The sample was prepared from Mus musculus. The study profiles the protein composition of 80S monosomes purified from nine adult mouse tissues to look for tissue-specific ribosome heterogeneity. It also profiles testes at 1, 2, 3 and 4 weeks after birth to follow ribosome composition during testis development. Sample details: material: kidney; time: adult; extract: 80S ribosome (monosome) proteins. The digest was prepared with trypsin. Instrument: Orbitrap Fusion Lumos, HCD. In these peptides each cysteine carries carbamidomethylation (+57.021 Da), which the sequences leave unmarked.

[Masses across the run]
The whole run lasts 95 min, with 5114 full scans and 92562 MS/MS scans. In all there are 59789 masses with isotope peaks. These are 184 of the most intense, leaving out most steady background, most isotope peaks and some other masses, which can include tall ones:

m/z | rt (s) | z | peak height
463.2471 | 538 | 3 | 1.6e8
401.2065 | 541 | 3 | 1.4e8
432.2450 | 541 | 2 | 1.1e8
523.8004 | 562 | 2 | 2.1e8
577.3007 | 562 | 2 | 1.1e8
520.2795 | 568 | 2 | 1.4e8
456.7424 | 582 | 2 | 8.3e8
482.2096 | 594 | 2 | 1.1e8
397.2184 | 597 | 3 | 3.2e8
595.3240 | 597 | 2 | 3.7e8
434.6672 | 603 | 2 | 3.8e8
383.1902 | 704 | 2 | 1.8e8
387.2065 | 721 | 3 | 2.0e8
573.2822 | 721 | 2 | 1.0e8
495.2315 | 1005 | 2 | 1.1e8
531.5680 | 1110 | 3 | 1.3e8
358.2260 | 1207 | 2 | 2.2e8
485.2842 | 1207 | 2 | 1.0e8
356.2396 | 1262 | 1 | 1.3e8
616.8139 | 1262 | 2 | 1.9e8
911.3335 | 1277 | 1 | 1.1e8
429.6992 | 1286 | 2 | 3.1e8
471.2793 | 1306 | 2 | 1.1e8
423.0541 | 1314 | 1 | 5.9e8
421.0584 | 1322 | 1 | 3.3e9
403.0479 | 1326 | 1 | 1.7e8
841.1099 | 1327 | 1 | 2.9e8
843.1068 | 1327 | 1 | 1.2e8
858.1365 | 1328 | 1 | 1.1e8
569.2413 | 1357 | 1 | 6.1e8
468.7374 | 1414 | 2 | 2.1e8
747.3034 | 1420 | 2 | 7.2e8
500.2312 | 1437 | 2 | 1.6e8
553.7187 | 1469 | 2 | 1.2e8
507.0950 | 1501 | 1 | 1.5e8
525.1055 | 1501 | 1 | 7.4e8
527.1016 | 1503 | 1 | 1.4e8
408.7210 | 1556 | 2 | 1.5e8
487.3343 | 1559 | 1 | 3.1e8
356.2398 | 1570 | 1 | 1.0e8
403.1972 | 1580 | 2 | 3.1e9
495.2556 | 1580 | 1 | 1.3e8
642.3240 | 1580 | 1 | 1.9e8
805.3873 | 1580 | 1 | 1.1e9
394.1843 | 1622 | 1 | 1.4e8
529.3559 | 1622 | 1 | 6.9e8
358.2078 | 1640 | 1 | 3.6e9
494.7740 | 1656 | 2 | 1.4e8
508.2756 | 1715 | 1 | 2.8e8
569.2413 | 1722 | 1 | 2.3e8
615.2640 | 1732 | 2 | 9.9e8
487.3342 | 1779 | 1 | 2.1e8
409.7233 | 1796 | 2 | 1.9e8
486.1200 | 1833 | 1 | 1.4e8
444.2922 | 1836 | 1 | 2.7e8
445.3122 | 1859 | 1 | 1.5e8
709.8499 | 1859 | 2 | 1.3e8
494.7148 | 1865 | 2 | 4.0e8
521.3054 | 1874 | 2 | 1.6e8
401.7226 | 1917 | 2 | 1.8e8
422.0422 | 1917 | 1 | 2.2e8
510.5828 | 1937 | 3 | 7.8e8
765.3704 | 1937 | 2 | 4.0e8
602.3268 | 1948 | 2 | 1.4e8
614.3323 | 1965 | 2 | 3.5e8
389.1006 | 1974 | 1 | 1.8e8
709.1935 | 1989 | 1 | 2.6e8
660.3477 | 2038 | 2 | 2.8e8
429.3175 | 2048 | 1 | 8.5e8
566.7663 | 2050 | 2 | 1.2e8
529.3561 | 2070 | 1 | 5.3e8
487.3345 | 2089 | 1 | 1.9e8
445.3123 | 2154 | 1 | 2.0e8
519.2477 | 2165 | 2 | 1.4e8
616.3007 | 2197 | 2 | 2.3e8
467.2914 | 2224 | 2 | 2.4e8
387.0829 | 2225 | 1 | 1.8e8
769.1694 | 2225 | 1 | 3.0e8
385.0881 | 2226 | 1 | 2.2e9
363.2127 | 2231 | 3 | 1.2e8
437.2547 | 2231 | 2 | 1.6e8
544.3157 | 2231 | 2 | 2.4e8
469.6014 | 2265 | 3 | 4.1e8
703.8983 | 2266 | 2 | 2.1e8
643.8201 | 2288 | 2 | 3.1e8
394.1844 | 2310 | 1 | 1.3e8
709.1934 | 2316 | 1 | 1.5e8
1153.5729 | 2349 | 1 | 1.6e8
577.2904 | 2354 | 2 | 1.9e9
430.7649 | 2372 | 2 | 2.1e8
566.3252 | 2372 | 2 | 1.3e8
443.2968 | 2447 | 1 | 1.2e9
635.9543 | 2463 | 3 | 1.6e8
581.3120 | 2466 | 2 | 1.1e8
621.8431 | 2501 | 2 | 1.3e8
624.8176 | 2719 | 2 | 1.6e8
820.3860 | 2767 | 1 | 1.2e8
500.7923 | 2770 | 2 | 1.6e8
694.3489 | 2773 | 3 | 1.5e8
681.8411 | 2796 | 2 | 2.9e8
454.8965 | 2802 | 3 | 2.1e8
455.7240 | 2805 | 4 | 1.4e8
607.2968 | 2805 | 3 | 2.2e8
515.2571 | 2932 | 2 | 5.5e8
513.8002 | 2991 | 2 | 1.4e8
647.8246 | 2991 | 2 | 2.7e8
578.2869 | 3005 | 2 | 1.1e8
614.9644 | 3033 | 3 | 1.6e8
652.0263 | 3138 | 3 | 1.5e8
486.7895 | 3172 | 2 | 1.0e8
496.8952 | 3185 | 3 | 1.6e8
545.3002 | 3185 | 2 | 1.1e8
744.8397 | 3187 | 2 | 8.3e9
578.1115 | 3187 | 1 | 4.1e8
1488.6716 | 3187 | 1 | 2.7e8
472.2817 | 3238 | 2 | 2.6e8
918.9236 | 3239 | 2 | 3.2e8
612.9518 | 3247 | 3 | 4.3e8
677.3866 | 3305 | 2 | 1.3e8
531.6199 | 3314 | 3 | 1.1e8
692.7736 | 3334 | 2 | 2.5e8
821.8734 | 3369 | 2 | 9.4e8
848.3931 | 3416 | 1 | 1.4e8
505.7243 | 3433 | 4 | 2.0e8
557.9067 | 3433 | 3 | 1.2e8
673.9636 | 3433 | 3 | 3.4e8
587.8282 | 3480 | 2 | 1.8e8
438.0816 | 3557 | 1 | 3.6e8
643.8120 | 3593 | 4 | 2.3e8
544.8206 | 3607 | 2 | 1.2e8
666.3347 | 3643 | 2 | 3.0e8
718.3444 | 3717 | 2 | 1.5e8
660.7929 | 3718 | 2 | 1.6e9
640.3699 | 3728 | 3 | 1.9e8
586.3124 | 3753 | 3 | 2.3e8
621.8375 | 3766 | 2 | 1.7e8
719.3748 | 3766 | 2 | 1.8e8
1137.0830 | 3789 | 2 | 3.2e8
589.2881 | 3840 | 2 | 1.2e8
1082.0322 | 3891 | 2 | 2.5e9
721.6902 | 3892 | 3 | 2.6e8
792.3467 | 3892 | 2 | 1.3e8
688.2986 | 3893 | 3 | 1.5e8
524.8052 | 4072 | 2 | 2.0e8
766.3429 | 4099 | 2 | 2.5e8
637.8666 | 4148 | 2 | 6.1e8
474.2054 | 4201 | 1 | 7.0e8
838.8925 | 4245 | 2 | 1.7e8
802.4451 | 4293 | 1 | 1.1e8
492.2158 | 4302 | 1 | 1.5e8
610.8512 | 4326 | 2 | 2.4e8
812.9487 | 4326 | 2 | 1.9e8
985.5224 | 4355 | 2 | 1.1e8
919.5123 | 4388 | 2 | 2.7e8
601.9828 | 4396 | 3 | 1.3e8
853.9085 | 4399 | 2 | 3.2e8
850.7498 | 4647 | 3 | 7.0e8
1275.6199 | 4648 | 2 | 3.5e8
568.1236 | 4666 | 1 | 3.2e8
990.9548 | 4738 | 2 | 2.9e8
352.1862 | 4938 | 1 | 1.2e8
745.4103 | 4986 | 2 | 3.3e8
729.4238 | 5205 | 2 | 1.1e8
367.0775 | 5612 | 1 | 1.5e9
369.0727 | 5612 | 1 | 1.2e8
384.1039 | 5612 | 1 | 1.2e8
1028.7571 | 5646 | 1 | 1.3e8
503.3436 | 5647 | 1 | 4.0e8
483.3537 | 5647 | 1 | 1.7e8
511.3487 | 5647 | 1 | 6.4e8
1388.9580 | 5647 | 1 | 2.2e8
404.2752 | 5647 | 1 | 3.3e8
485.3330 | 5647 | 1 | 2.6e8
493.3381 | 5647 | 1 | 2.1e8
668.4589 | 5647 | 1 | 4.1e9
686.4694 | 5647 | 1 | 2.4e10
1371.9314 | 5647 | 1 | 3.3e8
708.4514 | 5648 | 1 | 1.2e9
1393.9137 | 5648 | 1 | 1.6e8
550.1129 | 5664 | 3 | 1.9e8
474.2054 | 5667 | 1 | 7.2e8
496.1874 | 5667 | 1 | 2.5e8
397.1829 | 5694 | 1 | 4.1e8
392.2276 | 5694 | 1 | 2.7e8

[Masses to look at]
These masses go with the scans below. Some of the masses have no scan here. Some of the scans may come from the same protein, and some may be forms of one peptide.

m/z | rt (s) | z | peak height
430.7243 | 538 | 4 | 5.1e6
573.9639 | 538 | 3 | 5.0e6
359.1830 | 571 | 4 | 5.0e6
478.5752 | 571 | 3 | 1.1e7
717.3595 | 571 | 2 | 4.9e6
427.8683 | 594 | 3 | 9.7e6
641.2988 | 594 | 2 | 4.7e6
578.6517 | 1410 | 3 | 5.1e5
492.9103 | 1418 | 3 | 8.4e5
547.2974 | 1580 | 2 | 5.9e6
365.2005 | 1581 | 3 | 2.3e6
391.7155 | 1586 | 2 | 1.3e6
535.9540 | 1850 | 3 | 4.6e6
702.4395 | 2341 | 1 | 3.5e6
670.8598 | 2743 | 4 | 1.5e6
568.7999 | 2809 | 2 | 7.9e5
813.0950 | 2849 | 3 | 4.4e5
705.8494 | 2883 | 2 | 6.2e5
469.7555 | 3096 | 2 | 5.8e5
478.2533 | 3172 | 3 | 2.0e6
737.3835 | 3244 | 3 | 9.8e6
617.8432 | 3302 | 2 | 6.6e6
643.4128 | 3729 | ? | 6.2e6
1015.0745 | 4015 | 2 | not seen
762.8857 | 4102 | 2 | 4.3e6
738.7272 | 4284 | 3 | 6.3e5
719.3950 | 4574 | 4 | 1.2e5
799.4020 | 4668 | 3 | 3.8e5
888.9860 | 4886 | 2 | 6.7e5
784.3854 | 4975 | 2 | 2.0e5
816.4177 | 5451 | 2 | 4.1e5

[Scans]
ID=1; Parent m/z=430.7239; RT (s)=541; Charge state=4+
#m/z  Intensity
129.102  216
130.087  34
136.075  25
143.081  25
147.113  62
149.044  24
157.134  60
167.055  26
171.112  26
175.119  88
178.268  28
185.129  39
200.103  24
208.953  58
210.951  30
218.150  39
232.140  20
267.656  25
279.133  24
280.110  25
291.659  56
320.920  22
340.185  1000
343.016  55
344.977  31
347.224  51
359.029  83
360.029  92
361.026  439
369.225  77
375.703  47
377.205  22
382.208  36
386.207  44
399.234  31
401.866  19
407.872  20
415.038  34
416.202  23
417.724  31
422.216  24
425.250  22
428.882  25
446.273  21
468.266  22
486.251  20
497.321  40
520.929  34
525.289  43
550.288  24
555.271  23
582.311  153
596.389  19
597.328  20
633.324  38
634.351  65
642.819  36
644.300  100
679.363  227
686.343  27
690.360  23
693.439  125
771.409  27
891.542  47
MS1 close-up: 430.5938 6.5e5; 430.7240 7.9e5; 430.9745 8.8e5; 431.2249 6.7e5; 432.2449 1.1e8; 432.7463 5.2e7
Peak identities:
- y1-H2O, 129.102
- y1-NH3, 130.087
- b2, 143.081
- y1, 147.113
- y8-H2O^2, 377.205
- y8^2, 386.207
- y16^3, 550.288
- y7, 634.351
- b13^2, 644.300
- y8, 771.409
Shortlist: {"AAQAHEDIIHGSGKTGK": 0.90}
Protein: Quinone oxidoreductase (Cryz, P47199)

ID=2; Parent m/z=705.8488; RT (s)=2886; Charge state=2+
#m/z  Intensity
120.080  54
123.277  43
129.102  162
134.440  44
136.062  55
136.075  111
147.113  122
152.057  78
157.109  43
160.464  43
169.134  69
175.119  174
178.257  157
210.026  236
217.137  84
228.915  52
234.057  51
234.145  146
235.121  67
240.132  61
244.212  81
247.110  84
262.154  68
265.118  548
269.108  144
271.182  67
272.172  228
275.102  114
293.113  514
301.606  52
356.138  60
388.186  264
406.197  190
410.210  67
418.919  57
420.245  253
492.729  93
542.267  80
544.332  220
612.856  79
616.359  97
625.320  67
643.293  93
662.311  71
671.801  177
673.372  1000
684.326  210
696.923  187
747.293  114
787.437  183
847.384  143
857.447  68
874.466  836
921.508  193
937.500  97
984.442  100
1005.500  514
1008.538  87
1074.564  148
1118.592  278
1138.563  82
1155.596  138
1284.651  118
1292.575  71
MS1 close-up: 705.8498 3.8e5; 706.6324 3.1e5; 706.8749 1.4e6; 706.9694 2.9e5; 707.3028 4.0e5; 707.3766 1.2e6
Peak identities:
- y1-H2O, 129.102
- imm Y, 136.075
- y1, 147.113
- y2, 234.145
- a2, 265.118
- b2-H2O, 275.102
- b2, 293.113
- b3-H2O, 388.186
- b3, 406.197
- y4, 420.245
- y6, 616.359
- y8, 787.437
- y9-NH3, 857.447
- y9, 874.466
- y10, 1005.500
- y11, 1118.592
Shortlist: {"EYLMSNGPVSVSK": 0.99}
Protein: 2-acylglycerol O-acyltransferase 1 (Mogat1, Q91ZV4)

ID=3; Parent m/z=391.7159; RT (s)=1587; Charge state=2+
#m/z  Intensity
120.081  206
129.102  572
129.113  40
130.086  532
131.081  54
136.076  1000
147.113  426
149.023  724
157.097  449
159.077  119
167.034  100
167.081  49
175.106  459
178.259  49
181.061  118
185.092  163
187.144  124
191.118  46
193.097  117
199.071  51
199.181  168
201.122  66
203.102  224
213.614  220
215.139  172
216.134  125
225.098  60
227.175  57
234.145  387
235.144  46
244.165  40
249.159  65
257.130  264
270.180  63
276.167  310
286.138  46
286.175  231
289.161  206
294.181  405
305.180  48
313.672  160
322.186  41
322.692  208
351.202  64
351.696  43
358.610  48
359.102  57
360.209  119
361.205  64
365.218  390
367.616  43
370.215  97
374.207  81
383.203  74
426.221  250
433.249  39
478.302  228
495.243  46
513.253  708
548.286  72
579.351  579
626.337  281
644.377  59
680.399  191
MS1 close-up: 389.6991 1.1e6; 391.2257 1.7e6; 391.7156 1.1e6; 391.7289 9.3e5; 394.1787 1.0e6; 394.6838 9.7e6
Peak identities:
- a1, 129.102
- imm R, 129.113
- b1, 157.097
- y4^2, 213.614
- y5^2, 257.130
- b2, 270.180
- y3, 289.161
- y6^2, 313.672
- precursor-NH3^2, 383.203
- y4, 426.221
- y5-H2O, 495.243
- y5, 513.253
- y6, 626.337
Shortlist: {"(carb)-LLSHGGR": 0.75, "anything else": 0.25}
Protein: Quinone oxidoreductase (Cryz, P47199), if the peptide is right

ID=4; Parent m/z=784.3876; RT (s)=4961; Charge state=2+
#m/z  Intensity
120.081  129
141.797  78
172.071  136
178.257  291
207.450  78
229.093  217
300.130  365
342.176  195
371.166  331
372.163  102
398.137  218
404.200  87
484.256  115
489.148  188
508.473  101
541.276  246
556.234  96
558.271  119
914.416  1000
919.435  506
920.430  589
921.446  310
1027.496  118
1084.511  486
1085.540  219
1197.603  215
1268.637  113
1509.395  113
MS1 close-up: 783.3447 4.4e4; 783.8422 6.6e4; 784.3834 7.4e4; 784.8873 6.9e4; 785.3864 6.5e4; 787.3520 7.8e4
Peak identities:
- imm F, 120.081
- b1, 172.071
- b2, 229.093
- b3, 300.130
- b4, 371.166
- b5, 484.256
- b6, 541.276
- y7, 914.416
- y8, 1027.496
- y9, 1084.511
- y10, 1197.603
- y11, 1268.637
Shortlist: {"(carb)-QGAALGIPYFTACR": 0.90}
Protein: Quinone oxidoreductase (Cryz, P47199)

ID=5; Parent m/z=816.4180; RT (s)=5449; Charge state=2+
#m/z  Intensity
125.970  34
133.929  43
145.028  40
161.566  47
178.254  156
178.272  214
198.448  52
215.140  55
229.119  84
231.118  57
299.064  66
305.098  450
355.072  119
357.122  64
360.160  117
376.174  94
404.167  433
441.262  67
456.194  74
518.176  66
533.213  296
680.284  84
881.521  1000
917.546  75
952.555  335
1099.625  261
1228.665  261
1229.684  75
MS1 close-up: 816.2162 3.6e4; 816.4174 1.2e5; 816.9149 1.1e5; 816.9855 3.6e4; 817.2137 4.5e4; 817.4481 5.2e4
Peak identities:
- VE internal, 229.119
- MV internal, 231.118
- b2, 305.098
- MVE internal, 360.160
- a3, 376.174
- b3, 404.167
- y8^2, 441.262
- b4, 533.213
- b5, 680.284
- y8, 881.521
- y9, 952.555
- y10, 1099.625
- y11, 1228.665
Shortlist: {"(ac)-MMVEFAPLNTPLAR": 0.90}
Protein: 2-acylglycerol O-acyltransferase 1 (Mogat1, Q91ZV4)

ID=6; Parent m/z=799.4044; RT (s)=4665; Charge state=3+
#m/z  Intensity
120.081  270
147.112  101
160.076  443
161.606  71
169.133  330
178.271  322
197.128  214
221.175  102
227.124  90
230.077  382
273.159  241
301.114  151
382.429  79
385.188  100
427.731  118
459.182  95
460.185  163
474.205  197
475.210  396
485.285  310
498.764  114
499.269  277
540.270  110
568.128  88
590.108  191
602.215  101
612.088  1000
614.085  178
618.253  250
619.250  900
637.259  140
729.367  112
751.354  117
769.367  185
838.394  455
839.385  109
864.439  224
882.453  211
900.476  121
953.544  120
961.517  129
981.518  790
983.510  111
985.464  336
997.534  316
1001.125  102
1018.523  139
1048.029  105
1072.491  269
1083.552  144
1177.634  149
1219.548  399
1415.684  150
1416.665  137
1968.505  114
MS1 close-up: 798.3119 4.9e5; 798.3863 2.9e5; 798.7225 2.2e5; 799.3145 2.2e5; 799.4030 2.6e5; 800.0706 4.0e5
Peak identities:
- imm F, 120.081
- y1, 147.112
- GEN internal, 301.114
- b8^2, 385.188
- b8-H2O, 751.354
- b8, 769.367
- y7, 838.394
- b9-H2O, 864.439
- b9, 882.453
- b10, 981.518
- y8, 985.464
- y9, 1072.491
- b12, 1177.634
- y10, 1219.548
- y12, 1415.684
Shortlist: {"MALTHGASLVPVFSFGENDLYK": 0.90}
Protein: 2-acylglycerol O-acyltransferase 1 (Mogat1, Q91ZV4)

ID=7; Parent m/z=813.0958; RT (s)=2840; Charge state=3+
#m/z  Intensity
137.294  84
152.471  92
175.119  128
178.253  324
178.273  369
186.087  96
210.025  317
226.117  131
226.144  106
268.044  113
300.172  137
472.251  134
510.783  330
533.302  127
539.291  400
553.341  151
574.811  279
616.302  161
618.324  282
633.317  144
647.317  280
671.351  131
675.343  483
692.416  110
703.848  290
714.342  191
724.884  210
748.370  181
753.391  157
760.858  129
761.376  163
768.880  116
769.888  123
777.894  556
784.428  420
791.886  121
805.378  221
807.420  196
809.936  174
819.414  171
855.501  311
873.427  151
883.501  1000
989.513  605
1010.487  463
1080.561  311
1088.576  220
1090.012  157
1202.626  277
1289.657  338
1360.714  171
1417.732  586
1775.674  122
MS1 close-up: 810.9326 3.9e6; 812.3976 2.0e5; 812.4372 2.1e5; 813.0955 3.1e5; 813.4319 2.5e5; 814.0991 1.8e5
Peak identities:
- y1, 175.119
- b10^2, 510.783
- b11^2, 539.291
- b12^2, 574.811
- b13^2, 618.324
- y5, 647.317
- b7, 671.351
- b15^2, 675.343
- b16^2, 724.884
- y6, 748.370
- b17^2, 753.391
- y16-H2O^2, 768.880
- y16^2, 777.894
- b8, 784.428
- precursor-NH3^3, 807.420
- b18^2, 809.936
- y7, 819.414
- a9, 855.501
- b9, 883.501
- y9, 989.513
- y10, 1088.576
- y12, 1202.626
- y13, 1289.657
- y14, 1360.714
- y15, 1417.732
Shortlist: {"ARAGESVLVHGASGGVGLATCQIAR": 0.99}
Protein: Quinone oxidoreductase (Cryz, P47199)

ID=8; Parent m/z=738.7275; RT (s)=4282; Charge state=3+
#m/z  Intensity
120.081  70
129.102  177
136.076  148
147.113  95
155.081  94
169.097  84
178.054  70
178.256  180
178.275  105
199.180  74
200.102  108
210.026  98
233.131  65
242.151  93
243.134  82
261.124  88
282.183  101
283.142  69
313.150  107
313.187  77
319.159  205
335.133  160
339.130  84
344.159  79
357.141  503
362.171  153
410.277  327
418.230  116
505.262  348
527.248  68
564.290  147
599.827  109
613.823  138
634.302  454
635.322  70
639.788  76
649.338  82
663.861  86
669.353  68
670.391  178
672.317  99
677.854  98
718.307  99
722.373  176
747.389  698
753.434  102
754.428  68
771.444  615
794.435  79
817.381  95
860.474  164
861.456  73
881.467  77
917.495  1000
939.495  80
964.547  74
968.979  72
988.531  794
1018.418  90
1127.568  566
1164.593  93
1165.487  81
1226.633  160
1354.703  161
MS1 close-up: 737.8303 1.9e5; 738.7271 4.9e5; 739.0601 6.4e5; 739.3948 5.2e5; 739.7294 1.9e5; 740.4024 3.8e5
Peak identities:
- y1-H2O, 129.102
- imm Y, 136.076
- y1, 147.113
- PG internal, 155.081
- PA internal, 169.097
- PY-CO internal, 233.131
- AGI internal, 242.151
- IE internal, 243.134
- PY internal, 261.124
- PAL internal, 282.183
- y3, 319.159
- PYT-H2O internal, 344.159
- PGSD internal, 357.141
- PYT internal, 362.171
- b4, 410.277
- y4, 418.230
- y5, 505.262
- PGSDVA internal, 527.248
- b11^2, 564.290
- b12^2, 613.823
- y6, 634.302
- b13^2, 649.338
- b6, 670.391
- b14^2, 677.854
- y15^2, 722.373
- y7, 747.389
- b7-H2O, 753.434
- b7, 771.444
- y8, 860.474
- y9, 917.495
- b19-H2O^2, 939.495
- y10, 988.531
- b11, 1127.568
- b12, 1226.633
- b14, 1354.703
Shortlist: {"KPALPYTPGSDVAGIIESVGDK": 0.99}
Protein: Quinone oxidoreductase (Cryz, P47199)

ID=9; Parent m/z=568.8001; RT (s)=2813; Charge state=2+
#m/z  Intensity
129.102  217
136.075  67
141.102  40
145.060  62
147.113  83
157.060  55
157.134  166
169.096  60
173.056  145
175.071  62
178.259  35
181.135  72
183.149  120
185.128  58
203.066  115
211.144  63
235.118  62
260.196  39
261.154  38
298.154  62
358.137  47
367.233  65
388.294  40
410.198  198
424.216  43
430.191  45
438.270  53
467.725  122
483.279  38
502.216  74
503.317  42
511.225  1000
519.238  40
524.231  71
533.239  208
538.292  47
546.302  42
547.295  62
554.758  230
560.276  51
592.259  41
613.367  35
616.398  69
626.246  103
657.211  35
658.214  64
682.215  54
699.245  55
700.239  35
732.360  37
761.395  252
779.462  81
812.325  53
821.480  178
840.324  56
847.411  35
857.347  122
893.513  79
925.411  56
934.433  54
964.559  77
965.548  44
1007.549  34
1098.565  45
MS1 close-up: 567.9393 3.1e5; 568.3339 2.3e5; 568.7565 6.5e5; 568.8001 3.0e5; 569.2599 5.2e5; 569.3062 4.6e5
Peak identities:
- y1-H2O, 129.102
- imm Y, 136.075
- a1, 145.060
- y1, 147.113
- b1, 173.056
- y2, 260.196
- b3, 358.137
- y3, 388.294
- y4, 503.317
- precursor-NH3^2, 560.276
- y5, 616.398
- y6, 779.462
- y7, 893.513
- y8, 964.559
Shortlist: {"(carb)-EANYIDKIK": 0.90}
Protein: Quinone oxidoreductase (Cryz, P47199)

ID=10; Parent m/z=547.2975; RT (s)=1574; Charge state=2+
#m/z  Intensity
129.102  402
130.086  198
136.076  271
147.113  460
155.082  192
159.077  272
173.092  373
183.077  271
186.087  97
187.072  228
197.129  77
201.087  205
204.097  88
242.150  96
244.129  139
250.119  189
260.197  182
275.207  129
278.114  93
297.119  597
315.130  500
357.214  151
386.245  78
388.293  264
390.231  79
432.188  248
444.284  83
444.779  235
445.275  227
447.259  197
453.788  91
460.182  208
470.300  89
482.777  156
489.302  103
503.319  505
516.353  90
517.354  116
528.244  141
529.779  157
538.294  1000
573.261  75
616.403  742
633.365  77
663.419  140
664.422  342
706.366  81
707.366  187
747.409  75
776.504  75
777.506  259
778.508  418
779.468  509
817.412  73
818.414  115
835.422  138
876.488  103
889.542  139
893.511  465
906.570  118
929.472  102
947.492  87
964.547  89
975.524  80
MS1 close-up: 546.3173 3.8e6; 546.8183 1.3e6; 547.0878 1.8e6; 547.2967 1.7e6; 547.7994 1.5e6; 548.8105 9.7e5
Against scan 9, the neutral mass is about 43.01 Da lighter. Recurring here: that scan's y1, y2, y3, y4, y5, y6, y7 and y8. Shifted by that mass: scan 9's b3 to 315.130.
Peak identities:
- y1-H2O, 129.102
- y1-NH3, 130.086
- imm Y, 136.076
- y1, 147.113
- a2, 173.092
- b2-H2O, 183.077
- AN internal, 186.087
- b2, 201.087
- DK internal, 244.129
- NY-CO internal, 250.119
- y2, 260.197
- NY internal, 278.114
- b3-H2O, 297.119
- b3, 315.130
- IDK internal, 357.214
- y3, 388.293
- y7^2, 447.259
- b4-H2O, 460.182
- IDKI internal, 470.300
- y8^2, 482.777
- y4, 503.319
- precursor-H2O^2, 538.294
- y5, 616.403
- y6, 779.468
- y7-NH3, 876.488
- y7, 893.511
- b8-H2O, 929.472
- b8, 947.492
- y8, 964.547
Shortlist: {"EANYIDKIK": 0.99}
Protein: Quinone oxidoreductase (Cryz, P47199)

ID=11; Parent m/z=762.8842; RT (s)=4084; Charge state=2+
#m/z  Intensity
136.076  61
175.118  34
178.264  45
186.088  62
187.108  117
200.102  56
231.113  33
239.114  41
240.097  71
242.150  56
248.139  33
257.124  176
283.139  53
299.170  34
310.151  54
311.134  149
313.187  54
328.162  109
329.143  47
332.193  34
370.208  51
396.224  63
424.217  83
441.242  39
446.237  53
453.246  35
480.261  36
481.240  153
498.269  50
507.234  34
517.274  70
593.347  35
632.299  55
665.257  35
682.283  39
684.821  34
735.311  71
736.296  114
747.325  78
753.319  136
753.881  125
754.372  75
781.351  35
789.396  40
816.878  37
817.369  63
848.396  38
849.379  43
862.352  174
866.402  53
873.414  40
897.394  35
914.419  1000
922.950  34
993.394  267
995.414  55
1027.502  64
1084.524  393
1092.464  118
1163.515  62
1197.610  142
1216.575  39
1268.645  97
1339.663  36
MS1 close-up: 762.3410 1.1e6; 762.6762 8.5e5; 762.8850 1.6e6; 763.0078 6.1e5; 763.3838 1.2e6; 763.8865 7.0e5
Relative to scan 4, this peptide measures about 43.01 Da lighter. Shared peaks include that scan's y7, y8, y9, y10 and y11. Shifted by that mass: scan 4's b2 to 186.088, b3 to 257.124, b4 to 328.162, b5 to 441.242, b6 to 498.269.
Peak identities:
- imm Y, 136.076
- y1, 175.118
- b2, 186.088
- GAA internal, 200.102
- b3-H2O, 239.114
- b3-NH3, 240.097
- ALG internal, 242.150
- b3, 257.124
- b4-H2O, 310.151
- b4-NH3, 311.134
- GAAL internal, 313.187
- b4, 328.162
- b5-NH3, 424.217
- b5, 441.242
- b6-H2O, 480.261
- b6-NH3, 481.240
- b6, 498.269
- y4, 507.234
- precursor-H2O^2, 753.881
- precursor-NH3^2, 754.372
- y6, 817.369
- y7-NH3, 897.394
- y7, 914.419
- y8, 1027.502
- y9, 1084.524
- y10, 1197.610
- y11, 1268.645
Shortlist: {"QGAALGIPYFTACR": 0.99}
Protein: Quinone oxidoreductase (Cryz, P47199)
Probably mixed in: QFYDQALQQAVMDDDANNAK (3+, m/z 762.34): y3 332.193, y4 446.237, y5 517.274, y6 632.299, b5 682.283, y7 747.325, b6 753.319, y8 862.352, b7 866.402, y9 993.394, y10 1092.464

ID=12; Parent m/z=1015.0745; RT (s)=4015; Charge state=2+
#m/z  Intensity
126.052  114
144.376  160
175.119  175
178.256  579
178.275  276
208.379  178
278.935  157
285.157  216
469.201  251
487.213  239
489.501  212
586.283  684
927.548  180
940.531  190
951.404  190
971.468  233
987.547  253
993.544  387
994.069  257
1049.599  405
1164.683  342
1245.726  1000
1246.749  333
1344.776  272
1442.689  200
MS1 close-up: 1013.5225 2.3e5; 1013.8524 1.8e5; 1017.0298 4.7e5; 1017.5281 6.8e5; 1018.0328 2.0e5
Peak identities:
- b2, 285.157
- b4-H2O, 469.201
- b4, 487.213
- b5, 586.283
- y9, 1049.599
- y11, 1245.726
- y12, 1344.776
Shortlist: {"(carb)-LQSDVVVPVPQSHQVLIK": 0.40, "anything else": 0.60}
Protein: Quinone oxidoreductase (Cryz, P47199), if the peptide is right

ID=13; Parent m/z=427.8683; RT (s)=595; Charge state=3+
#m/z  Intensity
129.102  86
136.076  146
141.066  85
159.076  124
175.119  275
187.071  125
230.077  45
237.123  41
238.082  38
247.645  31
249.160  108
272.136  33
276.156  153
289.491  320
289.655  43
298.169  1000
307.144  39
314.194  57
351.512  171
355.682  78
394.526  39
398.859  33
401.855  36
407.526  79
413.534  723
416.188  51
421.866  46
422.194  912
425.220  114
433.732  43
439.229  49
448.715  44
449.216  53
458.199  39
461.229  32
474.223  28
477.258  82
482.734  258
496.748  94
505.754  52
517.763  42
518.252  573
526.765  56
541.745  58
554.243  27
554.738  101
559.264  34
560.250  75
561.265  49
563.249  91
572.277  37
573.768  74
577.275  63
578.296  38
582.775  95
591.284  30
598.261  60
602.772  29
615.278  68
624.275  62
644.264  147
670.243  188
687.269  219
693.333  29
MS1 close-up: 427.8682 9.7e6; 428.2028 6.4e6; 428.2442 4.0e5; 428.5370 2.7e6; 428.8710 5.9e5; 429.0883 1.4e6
Peak identities:
- imm Y, 136.076
- AD-CO internal, 159.076
- y1, 175.119
- AD internal, 187.071
- b2, 230.077
- y3^2, 247.645
- DR internal, 272.136
- y4-NH3^2, 289.655
- y4^2, 298.169
- y2-NH3, 314.194
- y8^3, 351.512
- y5^2, 355.682
- y9^3, 394.526
- precursor-H2O^3, 421.866
- precursor-NH3^3, 422.194
- y6-NH3^2, 425.220
- y6^2, 433.732
- ADRD internal, 458.199
- y3-NH3, 477.258
- y7-NH3^2, 482.734
- y8-H2O^2, 517.763
- y8-NH3^2, 518.252
- y8^2, 526.765
- b9^2, 554.243
- y9-NH3^2, 582.775
- y9^2, 591.284
- b6-NH3, 670.243
- b6, 687.269
- y5-NH3, 693.333
Shortlist: {"(carb)-GEADRDTYRR": 0.85, "anything else": 0.15}
Protein: Small ribosomal subunit protein eS10 (Rps10, P63325)

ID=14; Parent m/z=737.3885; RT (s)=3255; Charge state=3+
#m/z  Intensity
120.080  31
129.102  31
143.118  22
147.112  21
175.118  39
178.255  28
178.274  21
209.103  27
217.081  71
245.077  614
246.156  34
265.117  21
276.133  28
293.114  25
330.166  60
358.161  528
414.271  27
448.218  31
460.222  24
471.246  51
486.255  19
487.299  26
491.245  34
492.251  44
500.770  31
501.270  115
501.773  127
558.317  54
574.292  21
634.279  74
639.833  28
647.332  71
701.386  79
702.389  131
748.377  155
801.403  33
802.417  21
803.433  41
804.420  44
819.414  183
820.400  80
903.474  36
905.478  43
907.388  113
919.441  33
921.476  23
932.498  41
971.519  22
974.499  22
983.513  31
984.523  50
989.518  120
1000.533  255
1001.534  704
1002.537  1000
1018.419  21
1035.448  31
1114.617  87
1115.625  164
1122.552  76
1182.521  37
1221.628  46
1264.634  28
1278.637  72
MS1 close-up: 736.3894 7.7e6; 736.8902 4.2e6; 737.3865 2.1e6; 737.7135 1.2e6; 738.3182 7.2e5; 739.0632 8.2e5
Relative to scan 7, the neutral mass is about 227.12 Da lighter. Recurring here: scan 7's y1, y5, y6, y7 and y9.
Peak identities:
- y1, 175.118
- y2, 246.156
- y9-H2O^2, 486.255
- y4, 487.299
- y5, 647.332
- y6, 748.377
- y7-H2O, 801.403
- y7, 819.414
- b10-H2O, 903.474
- b10, 921.476
- y8, 932.498
- y9, 989.518
- b13, 1122.552
- b14, 1221.628
- b15, 1278.637
Shortlist: {"AGESVLVHGASGGVGLATCQIAR": 0.90}
Protein: Quinone oxidoreductase (Cryz, P47199)
Probably mixed in: DEILPTTPISEQK (2+, m/z 735.89): y1 147.112, b2 245.077, b3 358.161, b4 471.246, y4 491.245, y6 701.386, y9 1000.533

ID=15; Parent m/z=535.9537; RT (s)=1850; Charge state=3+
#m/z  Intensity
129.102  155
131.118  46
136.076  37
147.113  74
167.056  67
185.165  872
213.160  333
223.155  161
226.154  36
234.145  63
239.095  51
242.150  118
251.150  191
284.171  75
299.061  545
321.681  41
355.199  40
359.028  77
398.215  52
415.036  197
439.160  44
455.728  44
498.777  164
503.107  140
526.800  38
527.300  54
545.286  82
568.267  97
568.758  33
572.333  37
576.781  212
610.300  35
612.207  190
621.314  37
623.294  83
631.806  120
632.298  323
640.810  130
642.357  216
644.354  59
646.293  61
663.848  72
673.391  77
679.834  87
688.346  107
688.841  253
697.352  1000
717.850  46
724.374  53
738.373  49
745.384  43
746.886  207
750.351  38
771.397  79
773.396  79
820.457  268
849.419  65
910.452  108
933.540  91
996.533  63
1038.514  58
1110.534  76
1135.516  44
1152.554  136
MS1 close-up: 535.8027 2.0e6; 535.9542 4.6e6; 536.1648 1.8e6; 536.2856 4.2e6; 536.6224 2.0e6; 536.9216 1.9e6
Peak identities:
- y1-H2O, 129.102
- y1, 147.113
- a2, 185.165
- b2, 213.160
- LQ internal, 242.150
- y2, 284.171
- y3, 398.215
- y7^2, 455.728
- y4, 545.286
- y10-NH3^2, 568.267
- y10^2, 576.781
- y11-H2O^2, 631.806
- y11-NH3^2, 632.298
- y11^2, 640.810
- y5, 644.354
- y12-H2O^2, 688.346
- y12-NH3^2, 688.841
- y12^2, 697.352
- y13-NH3^2, 738.373
- y13^2, 746.886
- y6, 773.396
- y7, 910.452
- y9, 1038.514
- y10, 1152.554
Shortlist: {"LVLQNGAHEVFNHK": 0.99}
Protein: Quinone oxidoreductase (Cryz, P47199)
Probably mixed in: HLFTGPALSK (2+, m/z 535.80): y2 234.145, b2 251.150, y7 673.391, b7 724.374, y8 820.457, y9 933.540

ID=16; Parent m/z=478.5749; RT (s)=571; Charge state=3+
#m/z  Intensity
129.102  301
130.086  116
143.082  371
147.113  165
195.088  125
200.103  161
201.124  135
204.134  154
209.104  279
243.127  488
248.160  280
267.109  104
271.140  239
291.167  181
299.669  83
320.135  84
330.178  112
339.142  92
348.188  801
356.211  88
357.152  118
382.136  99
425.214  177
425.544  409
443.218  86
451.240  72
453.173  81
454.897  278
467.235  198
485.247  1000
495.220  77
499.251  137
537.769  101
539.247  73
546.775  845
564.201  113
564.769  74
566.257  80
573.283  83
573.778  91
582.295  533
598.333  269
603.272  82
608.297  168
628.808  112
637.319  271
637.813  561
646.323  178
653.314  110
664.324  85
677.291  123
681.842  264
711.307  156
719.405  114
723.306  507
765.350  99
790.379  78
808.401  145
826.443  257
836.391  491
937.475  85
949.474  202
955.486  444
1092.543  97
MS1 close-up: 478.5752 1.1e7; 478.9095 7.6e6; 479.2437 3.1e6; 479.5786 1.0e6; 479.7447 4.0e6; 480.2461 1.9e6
Relative to scan 1, this peptide measures about 286.16 Da lighter. The peaks in common include that scan's b2 and y1. Moved by the same mass, divided by the ion's charge: that scan's y7 to 348.188 (y4 here), y8 to 485.247 (y5 here), y8^2 to 243.127 (y5^2 here), y16^3 to 454.897 (y13^3 here).
Peak identities:
- y1-H2O, 129.102
- y1-NH3, 130.086
- b2, 143.082
- y1, 147.113
- HG internal, 195.088
- AQ internal, 200.103
- y2, 204.134
- AH internal, 209.104
- y5^2, 243.127
- HE internal, 267.109
- b3, 271.140
- y3, 291.167
- y6^2, 299.669
- y4-H2O, 330.178
- HGSG internal, 339.142
- y4, 348.188
- y7^2, 356.211
- HED internal, 382.136
- AHED internal, 453.173
- y13^3, 454.897
- y5-H2O, 467.235
- y5, 485.247
- HEDI internal, 495.220
- y10-H2O^2, 537.769
- y10^2, 546.775
- y11-H2O^2, 573.283
- y11-NH3^2, 573.778
- y11^2, 582.295
- y6, 598.333
- y12-H2O^2, 637.319
- y12-NH3^2, 637.813
- y12^2, 646.323
- y13^2, 681.842
- b7, 723.306
- a8, 808.401
- y8, 826.443
- b8, 836.391
- y9-H2O, 937.475
- b9, 949.474
- y9, 955.486
- y10, 1092.543
Shortlist: {"AAQAHEDIIHGSGK": 0.99}
Protein: Quinone oxidoreductase (Cryz, P47199)

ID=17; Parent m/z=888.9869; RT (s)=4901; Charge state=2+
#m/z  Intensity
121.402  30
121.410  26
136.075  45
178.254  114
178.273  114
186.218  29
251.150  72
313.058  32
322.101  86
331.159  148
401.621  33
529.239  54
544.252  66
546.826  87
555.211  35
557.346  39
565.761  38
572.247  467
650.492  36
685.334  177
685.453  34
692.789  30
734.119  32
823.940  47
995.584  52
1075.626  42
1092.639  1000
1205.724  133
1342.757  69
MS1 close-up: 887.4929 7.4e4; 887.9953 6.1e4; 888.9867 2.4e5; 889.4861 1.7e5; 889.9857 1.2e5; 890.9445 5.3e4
Peak identities:
- imm Y, 136.075
- LH internal, 251.150
- b2, 322.101
- a4, 544.252
- y10^2, 546.826
- y5, 557.346
- b4, 572.247
- b5, 685.334
- y9, 995.584
- y10-NH3, 1075.626
- y10, 1092.639
- y11, 1205.724
Shortlist: {"(carb)-DYLHLPPEIVPATLR": 0.35, "anything else": 0.65}
Protein: Small ribosomal subunit protein eS10 (Rps10, P63325), if the peptide is right

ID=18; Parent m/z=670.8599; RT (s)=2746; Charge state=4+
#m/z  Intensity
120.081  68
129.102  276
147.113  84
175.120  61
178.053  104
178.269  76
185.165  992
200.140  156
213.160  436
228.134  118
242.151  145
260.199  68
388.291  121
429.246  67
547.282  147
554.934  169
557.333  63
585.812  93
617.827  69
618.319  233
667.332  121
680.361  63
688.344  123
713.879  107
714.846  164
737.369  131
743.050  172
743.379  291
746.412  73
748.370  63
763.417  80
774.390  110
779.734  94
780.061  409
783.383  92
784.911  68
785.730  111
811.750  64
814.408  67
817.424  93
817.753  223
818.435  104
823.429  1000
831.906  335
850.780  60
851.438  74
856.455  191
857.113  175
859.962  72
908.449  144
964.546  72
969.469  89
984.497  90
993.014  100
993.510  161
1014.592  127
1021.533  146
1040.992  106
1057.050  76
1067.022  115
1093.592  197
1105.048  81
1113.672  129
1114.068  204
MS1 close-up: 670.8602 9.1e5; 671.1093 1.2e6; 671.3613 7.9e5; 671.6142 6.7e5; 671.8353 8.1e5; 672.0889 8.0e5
Against scan 15, this peptide measures about 1074.57 Da heavier. Recurring here: that scan's b2 and y1. Shifted by that mass, divided by the ion's charge: that scan's y7^2 to 993.014 (y16^2 here), y10^2 to 1114.068 (y19^2 here).
Peak identities:
- imm F, 120.081
- y1-H2O, 129.102
- y1, 147.113
- a2, 185.165
- b2, 213.160
- LQ internal, 242.151
- y2, 260.199
- y3, 388.291
- y21^4, 617.827
- y19^3, 743.050
- y19^3+i, 743.379
- y20^3, 785.730
- y21^3, 823.429
- y14-NH3^2, 851.438
- y22^3, 856.455
- y14^2, 859.962
- y8, 964.546
- y16-NH3^2, 984.497
- y16^2, 993.014
- y16^2+i, 993.510
- y18^2, 1057.050
- y9, 1093.592
- y19-H2O^2, 1105.048
- y19^2, 1114.068
Shortlist: {"LVLQNGAHEVFNHKEANYIDKIK": 0.99}
Protein: Quinone oxidoreductase (Cryz, P47199)

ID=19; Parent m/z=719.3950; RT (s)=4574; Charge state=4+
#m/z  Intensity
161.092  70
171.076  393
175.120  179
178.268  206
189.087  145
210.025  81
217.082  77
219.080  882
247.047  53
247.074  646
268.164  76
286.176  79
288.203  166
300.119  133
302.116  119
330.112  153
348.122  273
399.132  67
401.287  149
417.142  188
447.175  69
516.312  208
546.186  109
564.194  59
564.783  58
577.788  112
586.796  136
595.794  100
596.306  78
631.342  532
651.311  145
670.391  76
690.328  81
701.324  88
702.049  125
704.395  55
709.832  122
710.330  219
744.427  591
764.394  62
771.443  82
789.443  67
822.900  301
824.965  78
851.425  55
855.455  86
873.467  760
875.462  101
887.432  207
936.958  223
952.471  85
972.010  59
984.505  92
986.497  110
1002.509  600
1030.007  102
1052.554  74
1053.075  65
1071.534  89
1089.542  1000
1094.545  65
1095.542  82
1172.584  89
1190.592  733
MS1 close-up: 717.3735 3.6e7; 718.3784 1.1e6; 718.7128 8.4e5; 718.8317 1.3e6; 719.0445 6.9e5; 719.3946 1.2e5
Against scan 8, this peptide measures about 660.39 Da heavier. Shared peaks include that scan's b6 and b7. Shifted by that mass, divided by the ion's charge: that scan's y15^2 to 1052.554 (y21^2 here).
Peak identities:
- b6, 670.391
- y21^3, 702.049
- y13^2, 704.395
- b7, 771.443
- y15^2, 789.443
- y16^2, 824.965
- b17^2, 855.455
- y21^2, 1052.554
Shortlist: {"KPALPYTPGSDVAGIIESVGDKVSAFKK": 0.60, "anything else": 0.40}
Protein: Quinone oxidoreductase (Cryz, P47199), if the peptide is right

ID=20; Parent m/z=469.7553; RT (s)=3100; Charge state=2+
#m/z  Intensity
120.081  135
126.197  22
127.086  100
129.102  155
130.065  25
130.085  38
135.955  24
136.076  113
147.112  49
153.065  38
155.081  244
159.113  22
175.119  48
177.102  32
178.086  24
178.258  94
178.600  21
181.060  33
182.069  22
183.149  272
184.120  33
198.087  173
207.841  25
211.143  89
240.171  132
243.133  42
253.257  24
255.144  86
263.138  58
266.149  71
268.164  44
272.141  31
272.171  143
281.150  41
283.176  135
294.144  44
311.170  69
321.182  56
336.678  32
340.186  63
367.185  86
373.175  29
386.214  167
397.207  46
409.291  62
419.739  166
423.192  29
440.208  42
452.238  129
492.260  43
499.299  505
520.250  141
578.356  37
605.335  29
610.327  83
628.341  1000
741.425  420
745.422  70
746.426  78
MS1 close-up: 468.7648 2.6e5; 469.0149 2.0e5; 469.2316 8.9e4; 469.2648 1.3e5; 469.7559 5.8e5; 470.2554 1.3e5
Peak identities:
- y1, 175.119
- PI-CO internal, 183.149
- b2, 198.087
- PI internal, 211.143
- IE internal, 243.133
- y2-NH3, 255.144
- y2, 272.171
- a3, 283.176
- b3, 311.170
- PIE internal, 340.186
- y3, 386.214
- y7^2, 419.739
- b4, 440.208
- y4, 499.299
- y5-H2O, 610.327
- y5, 628.341
- y6, 741.425
Shortlist: {"(carb)-GPIEINPR": 0.85, "anything else": 0.15}
Protein: Quinone oxidoreductase (Cryz, P47199)

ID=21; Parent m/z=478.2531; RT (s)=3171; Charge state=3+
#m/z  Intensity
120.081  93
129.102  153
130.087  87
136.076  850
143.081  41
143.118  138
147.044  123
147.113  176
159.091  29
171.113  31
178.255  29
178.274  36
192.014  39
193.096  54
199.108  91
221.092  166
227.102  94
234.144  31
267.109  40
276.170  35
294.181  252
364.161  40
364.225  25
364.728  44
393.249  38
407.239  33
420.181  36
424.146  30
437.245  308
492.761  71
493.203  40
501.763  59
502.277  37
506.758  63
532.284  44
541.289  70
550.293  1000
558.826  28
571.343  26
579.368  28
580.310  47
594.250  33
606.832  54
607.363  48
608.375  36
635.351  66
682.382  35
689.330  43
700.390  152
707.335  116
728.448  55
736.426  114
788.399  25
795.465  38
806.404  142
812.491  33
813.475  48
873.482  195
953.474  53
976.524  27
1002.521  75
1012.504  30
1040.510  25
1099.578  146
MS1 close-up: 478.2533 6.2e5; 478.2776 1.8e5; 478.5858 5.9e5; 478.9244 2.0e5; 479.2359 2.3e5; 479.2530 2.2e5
Peak identities:
- imm F, 120.081
- y1-H2O, 129.102
- y1-NH3, 130.087
- imm Y, 136.076
- GI-CO internal, 143.118
- y1, 147.113
- GI internal, 171.113
- a2, 193.096
- PE-CO internal, 199.108
- b2, 221.092
- PE internal, 227.102
- EH internal, 267.109
- y2-H2O, 276.170
- y2, 294.181
- PEH internal, 364.161
- y3, 393.249
- y7^2, 437.245
- y8-H2O^2, 492.761
- PEHE internal, 493.203
- y8^2, 501.763
- y9-H2O^2, 541.289
- y9^2, 550.293
- PEHET internal, 594.250
- y10^2, 606.832
- y11^2, 635.351
- PEHETL internal, 707.335
- y6, 736.426
- y7, 873.482
- y8, 1002.521
- a9, 1012.504
- b9, 1040.510
- y9, 1099.578
Shortlist: {"YGIPEHETLVFK": 0.99}
Protein: 2-acylglycerol O-acyltransferase 1 (Mogat1, Q91ZV4)

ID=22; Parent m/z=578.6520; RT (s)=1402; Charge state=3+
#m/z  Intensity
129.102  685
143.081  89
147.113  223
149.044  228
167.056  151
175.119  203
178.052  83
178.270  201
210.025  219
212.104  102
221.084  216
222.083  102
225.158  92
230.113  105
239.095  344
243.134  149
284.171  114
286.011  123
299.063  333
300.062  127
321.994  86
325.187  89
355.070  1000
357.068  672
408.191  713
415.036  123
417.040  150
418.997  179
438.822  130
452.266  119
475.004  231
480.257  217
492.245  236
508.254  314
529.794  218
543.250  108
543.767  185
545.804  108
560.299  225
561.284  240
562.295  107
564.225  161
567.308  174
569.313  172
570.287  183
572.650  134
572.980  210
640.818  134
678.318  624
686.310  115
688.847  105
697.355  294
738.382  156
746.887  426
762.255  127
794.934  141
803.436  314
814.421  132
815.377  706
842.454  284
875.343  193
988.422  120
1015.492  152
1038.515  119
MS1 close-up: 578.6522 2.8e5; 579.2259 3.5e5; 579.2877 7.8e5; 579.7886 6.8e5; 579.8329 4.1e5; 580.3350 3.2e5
Compared with scan 15, this peptide measures about 128.09 Da heavier. Recurring here: scan 15's y1, y2, y9, y11^2, y12^2 and y13^2.
Peak identities:
- y1-H2O, 129.102
- y1, 147.113
- b2-NH3, 225.158
- y2, 284.171
- b10^2, 545.804
- precursor-H2O^3, 572.650
- precursor-NH3^3, 572.980
- y11^2, 640.818
- y12-NH3^2, 688.847
- y12^2, 697.355
- y13-NH3^2, 738.382
- y13^2, 746.887
- y14^2, 803.436
- y9, 1038.515
Shortlist: {"KLVLQNGAHEVFNHK": 0.99}
Protein: Quinone oxidoreductase (Cryz, P47199)
Probably mixed in: AASLHWTSER (2+, m/z 579.29): b2 143.081, y1 175.119, b3 230.113, b5 480.257, y4 492.245, y5 678.318, y6 815.377, y8 1015.492

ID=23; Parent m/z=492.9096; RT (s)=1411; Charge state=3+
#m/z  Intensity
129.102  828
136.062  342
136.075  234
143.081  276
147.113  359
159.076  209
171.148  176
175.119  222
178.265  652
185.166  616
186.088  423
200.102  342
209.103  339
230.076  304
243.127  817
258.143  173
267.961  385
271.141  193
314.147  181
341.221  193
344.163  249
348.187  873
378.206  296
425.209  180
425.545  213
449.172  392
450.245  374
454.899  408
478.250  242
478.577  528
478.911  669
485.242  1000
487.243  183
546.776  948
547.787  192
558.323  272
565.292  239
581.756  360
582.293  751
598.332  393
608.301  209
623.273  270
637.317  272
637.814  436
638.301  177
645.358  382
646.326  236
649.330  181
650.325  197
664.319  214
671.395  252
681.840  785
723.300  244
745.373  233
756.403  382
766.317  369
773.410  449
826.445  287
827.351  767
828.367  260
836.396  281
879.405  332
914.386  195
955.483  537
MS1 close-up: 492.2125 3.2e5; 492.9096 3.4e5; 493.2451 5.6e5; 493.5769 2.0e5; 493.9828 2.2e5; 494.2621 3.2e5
Compared with scan 16, this peptide measures about 43.00 Da heavier. Recurring here: scan 16's y6, y8, y9, y10^2, y11^2, y12^2, y13^2 and y13^3. Shifted by that mass: that scan's b2 to 186.088, b3 to 314.147, b7 to 766.317, b8 to 879.405.
Peak identities:
- y1-H2O, 129.102
- y1, 147.113
- b2, 186.088
- y5^2, 243.127
- AQA internal, 271.141
- b3, 314.147
- y4, 348.187
- y13^3, 454.899
- y9^2, 478.250
- y5, 485.242
- precursor-NH3^3, 487.243
- y10^2, 546.776
- y11^2, 582.293
- y6, 598.332
- y12-H2O^2, 637.317
- y12-NH3^2, 637.814
- y12^2, 646.326
- y13^2, 681.840
- b7, 766.317
- y8, 826.445
- b8, 879.405
- y9, 955.483
Shortlist: {"(carb)-AAQAHEDIIHGSGK": 0.80, "anything else": 0.20}
Protein: Quinone oxidoreductase (Cryz, P47199), if the peptide is right

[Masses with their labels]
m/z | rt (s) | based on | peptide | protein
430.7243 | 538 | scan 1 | AAQAHEDIIHGSGKTGK | Cryz
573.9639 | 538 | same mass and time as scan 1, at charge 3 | AAQAHEDIIHGSGKTGK | Cryz
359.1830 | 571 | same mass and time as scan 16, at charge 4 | AAQAHEDIIHGSGK | Cryz
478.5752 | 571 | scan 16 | AAQAHEDIIHGSGK | Cryz
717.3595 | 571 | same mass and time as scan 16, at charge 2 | AAQAHEDIIHGSGK | Cryz
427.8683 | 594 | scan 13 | (carb)-GEADRDTYRR | Rps10
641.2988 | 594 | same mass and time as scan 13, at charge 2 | (carb)-GEADRDTYRR | Rps10
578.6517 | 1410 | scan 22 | KLVLQNGAHEVFNHK | Cryz
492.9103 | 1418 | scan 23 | (carb)-AAQAHEDIIHGSGK (uncertain) | Cryz, if the peptide is right
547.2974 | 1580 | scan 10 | EANYIDKIK | Cryz
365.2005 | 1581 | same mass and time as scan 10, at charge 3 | EANYIDKIK | Cryz
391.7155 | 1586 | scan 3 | (carb)-LLSHGGR (uncertain) | Cryz, if the peptide is right
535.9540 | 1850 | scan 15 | LVLQNGAHEVFNHK | Cryz
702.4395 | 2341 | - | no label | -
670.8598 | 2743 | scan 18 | LVLQNGAHEVFNHKEANYIDKIK | Cryz
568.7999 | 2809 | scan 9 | (carb)-EANYIDKIK | Cryz
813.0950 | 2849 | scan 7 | ARAGESVLVHGASGGVGLATCQIAR | Cryz
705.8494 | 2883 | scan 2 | EYLMSNGPVSVSK | Mogat1
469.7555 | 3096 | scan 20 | (carb)-GPIEINPR | Cryz
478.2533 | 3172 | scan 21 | YGIPEHETLVFK | Mogat1
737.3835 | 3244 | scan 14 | AGESVLVHGASGGVGLATCQIAR | Cryz
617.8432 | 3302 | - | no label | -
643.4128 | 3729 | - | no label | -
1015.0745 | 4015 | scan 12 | (carb)-LQSDVVVPVPQSHQVLIK (only a guess) | Cryz, if the peptide is right
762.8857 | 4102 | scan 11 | QGAALGIPYFTACR | Cryz
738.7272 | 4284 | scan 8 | KPALPYTPGSDVAGIIESVGDK | Cryz
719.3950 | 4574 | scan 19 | KPALPYTPGSDVAGIIESVGDKVSAFKK (uncertain) | Cryz, if the peptide is right
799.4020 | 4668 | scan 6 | MALTHGASLVPVFSFGENDLYK | Mogat1
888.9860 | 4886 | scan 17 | (carb)-DYLHLPPEIVPATLR (only a guess) | Rps10, if the peptide is right
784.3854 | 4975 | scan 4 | (carb)-QGAALGIPYFTACR | Cryz
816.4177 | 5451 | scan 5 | (ac)-MMVEFAPLNTPLAR | Mogat1

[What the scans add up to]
- Scans 1, 4, 7, 8, 9, 10, 11, 14, 15, 16, 18, 20 and 22: 11 peptides of Quinone oxidoreductase (Cryz, P47199). These scans cover residues 62-83, 125-138, 146-170, 187-210, 252-259 and 310-326 of its 331 residues. Scans 3, 12, 19 and 23 may belong here too.
- Scans 2, 5, 6 and 21: 4 peptides of 2-acylglycerol O-acyltransferase 1 (Mogat1, Q91ZV4). These scans cover residues 1-14, 154-166, 213-234 and 324-335 of its 335 residues.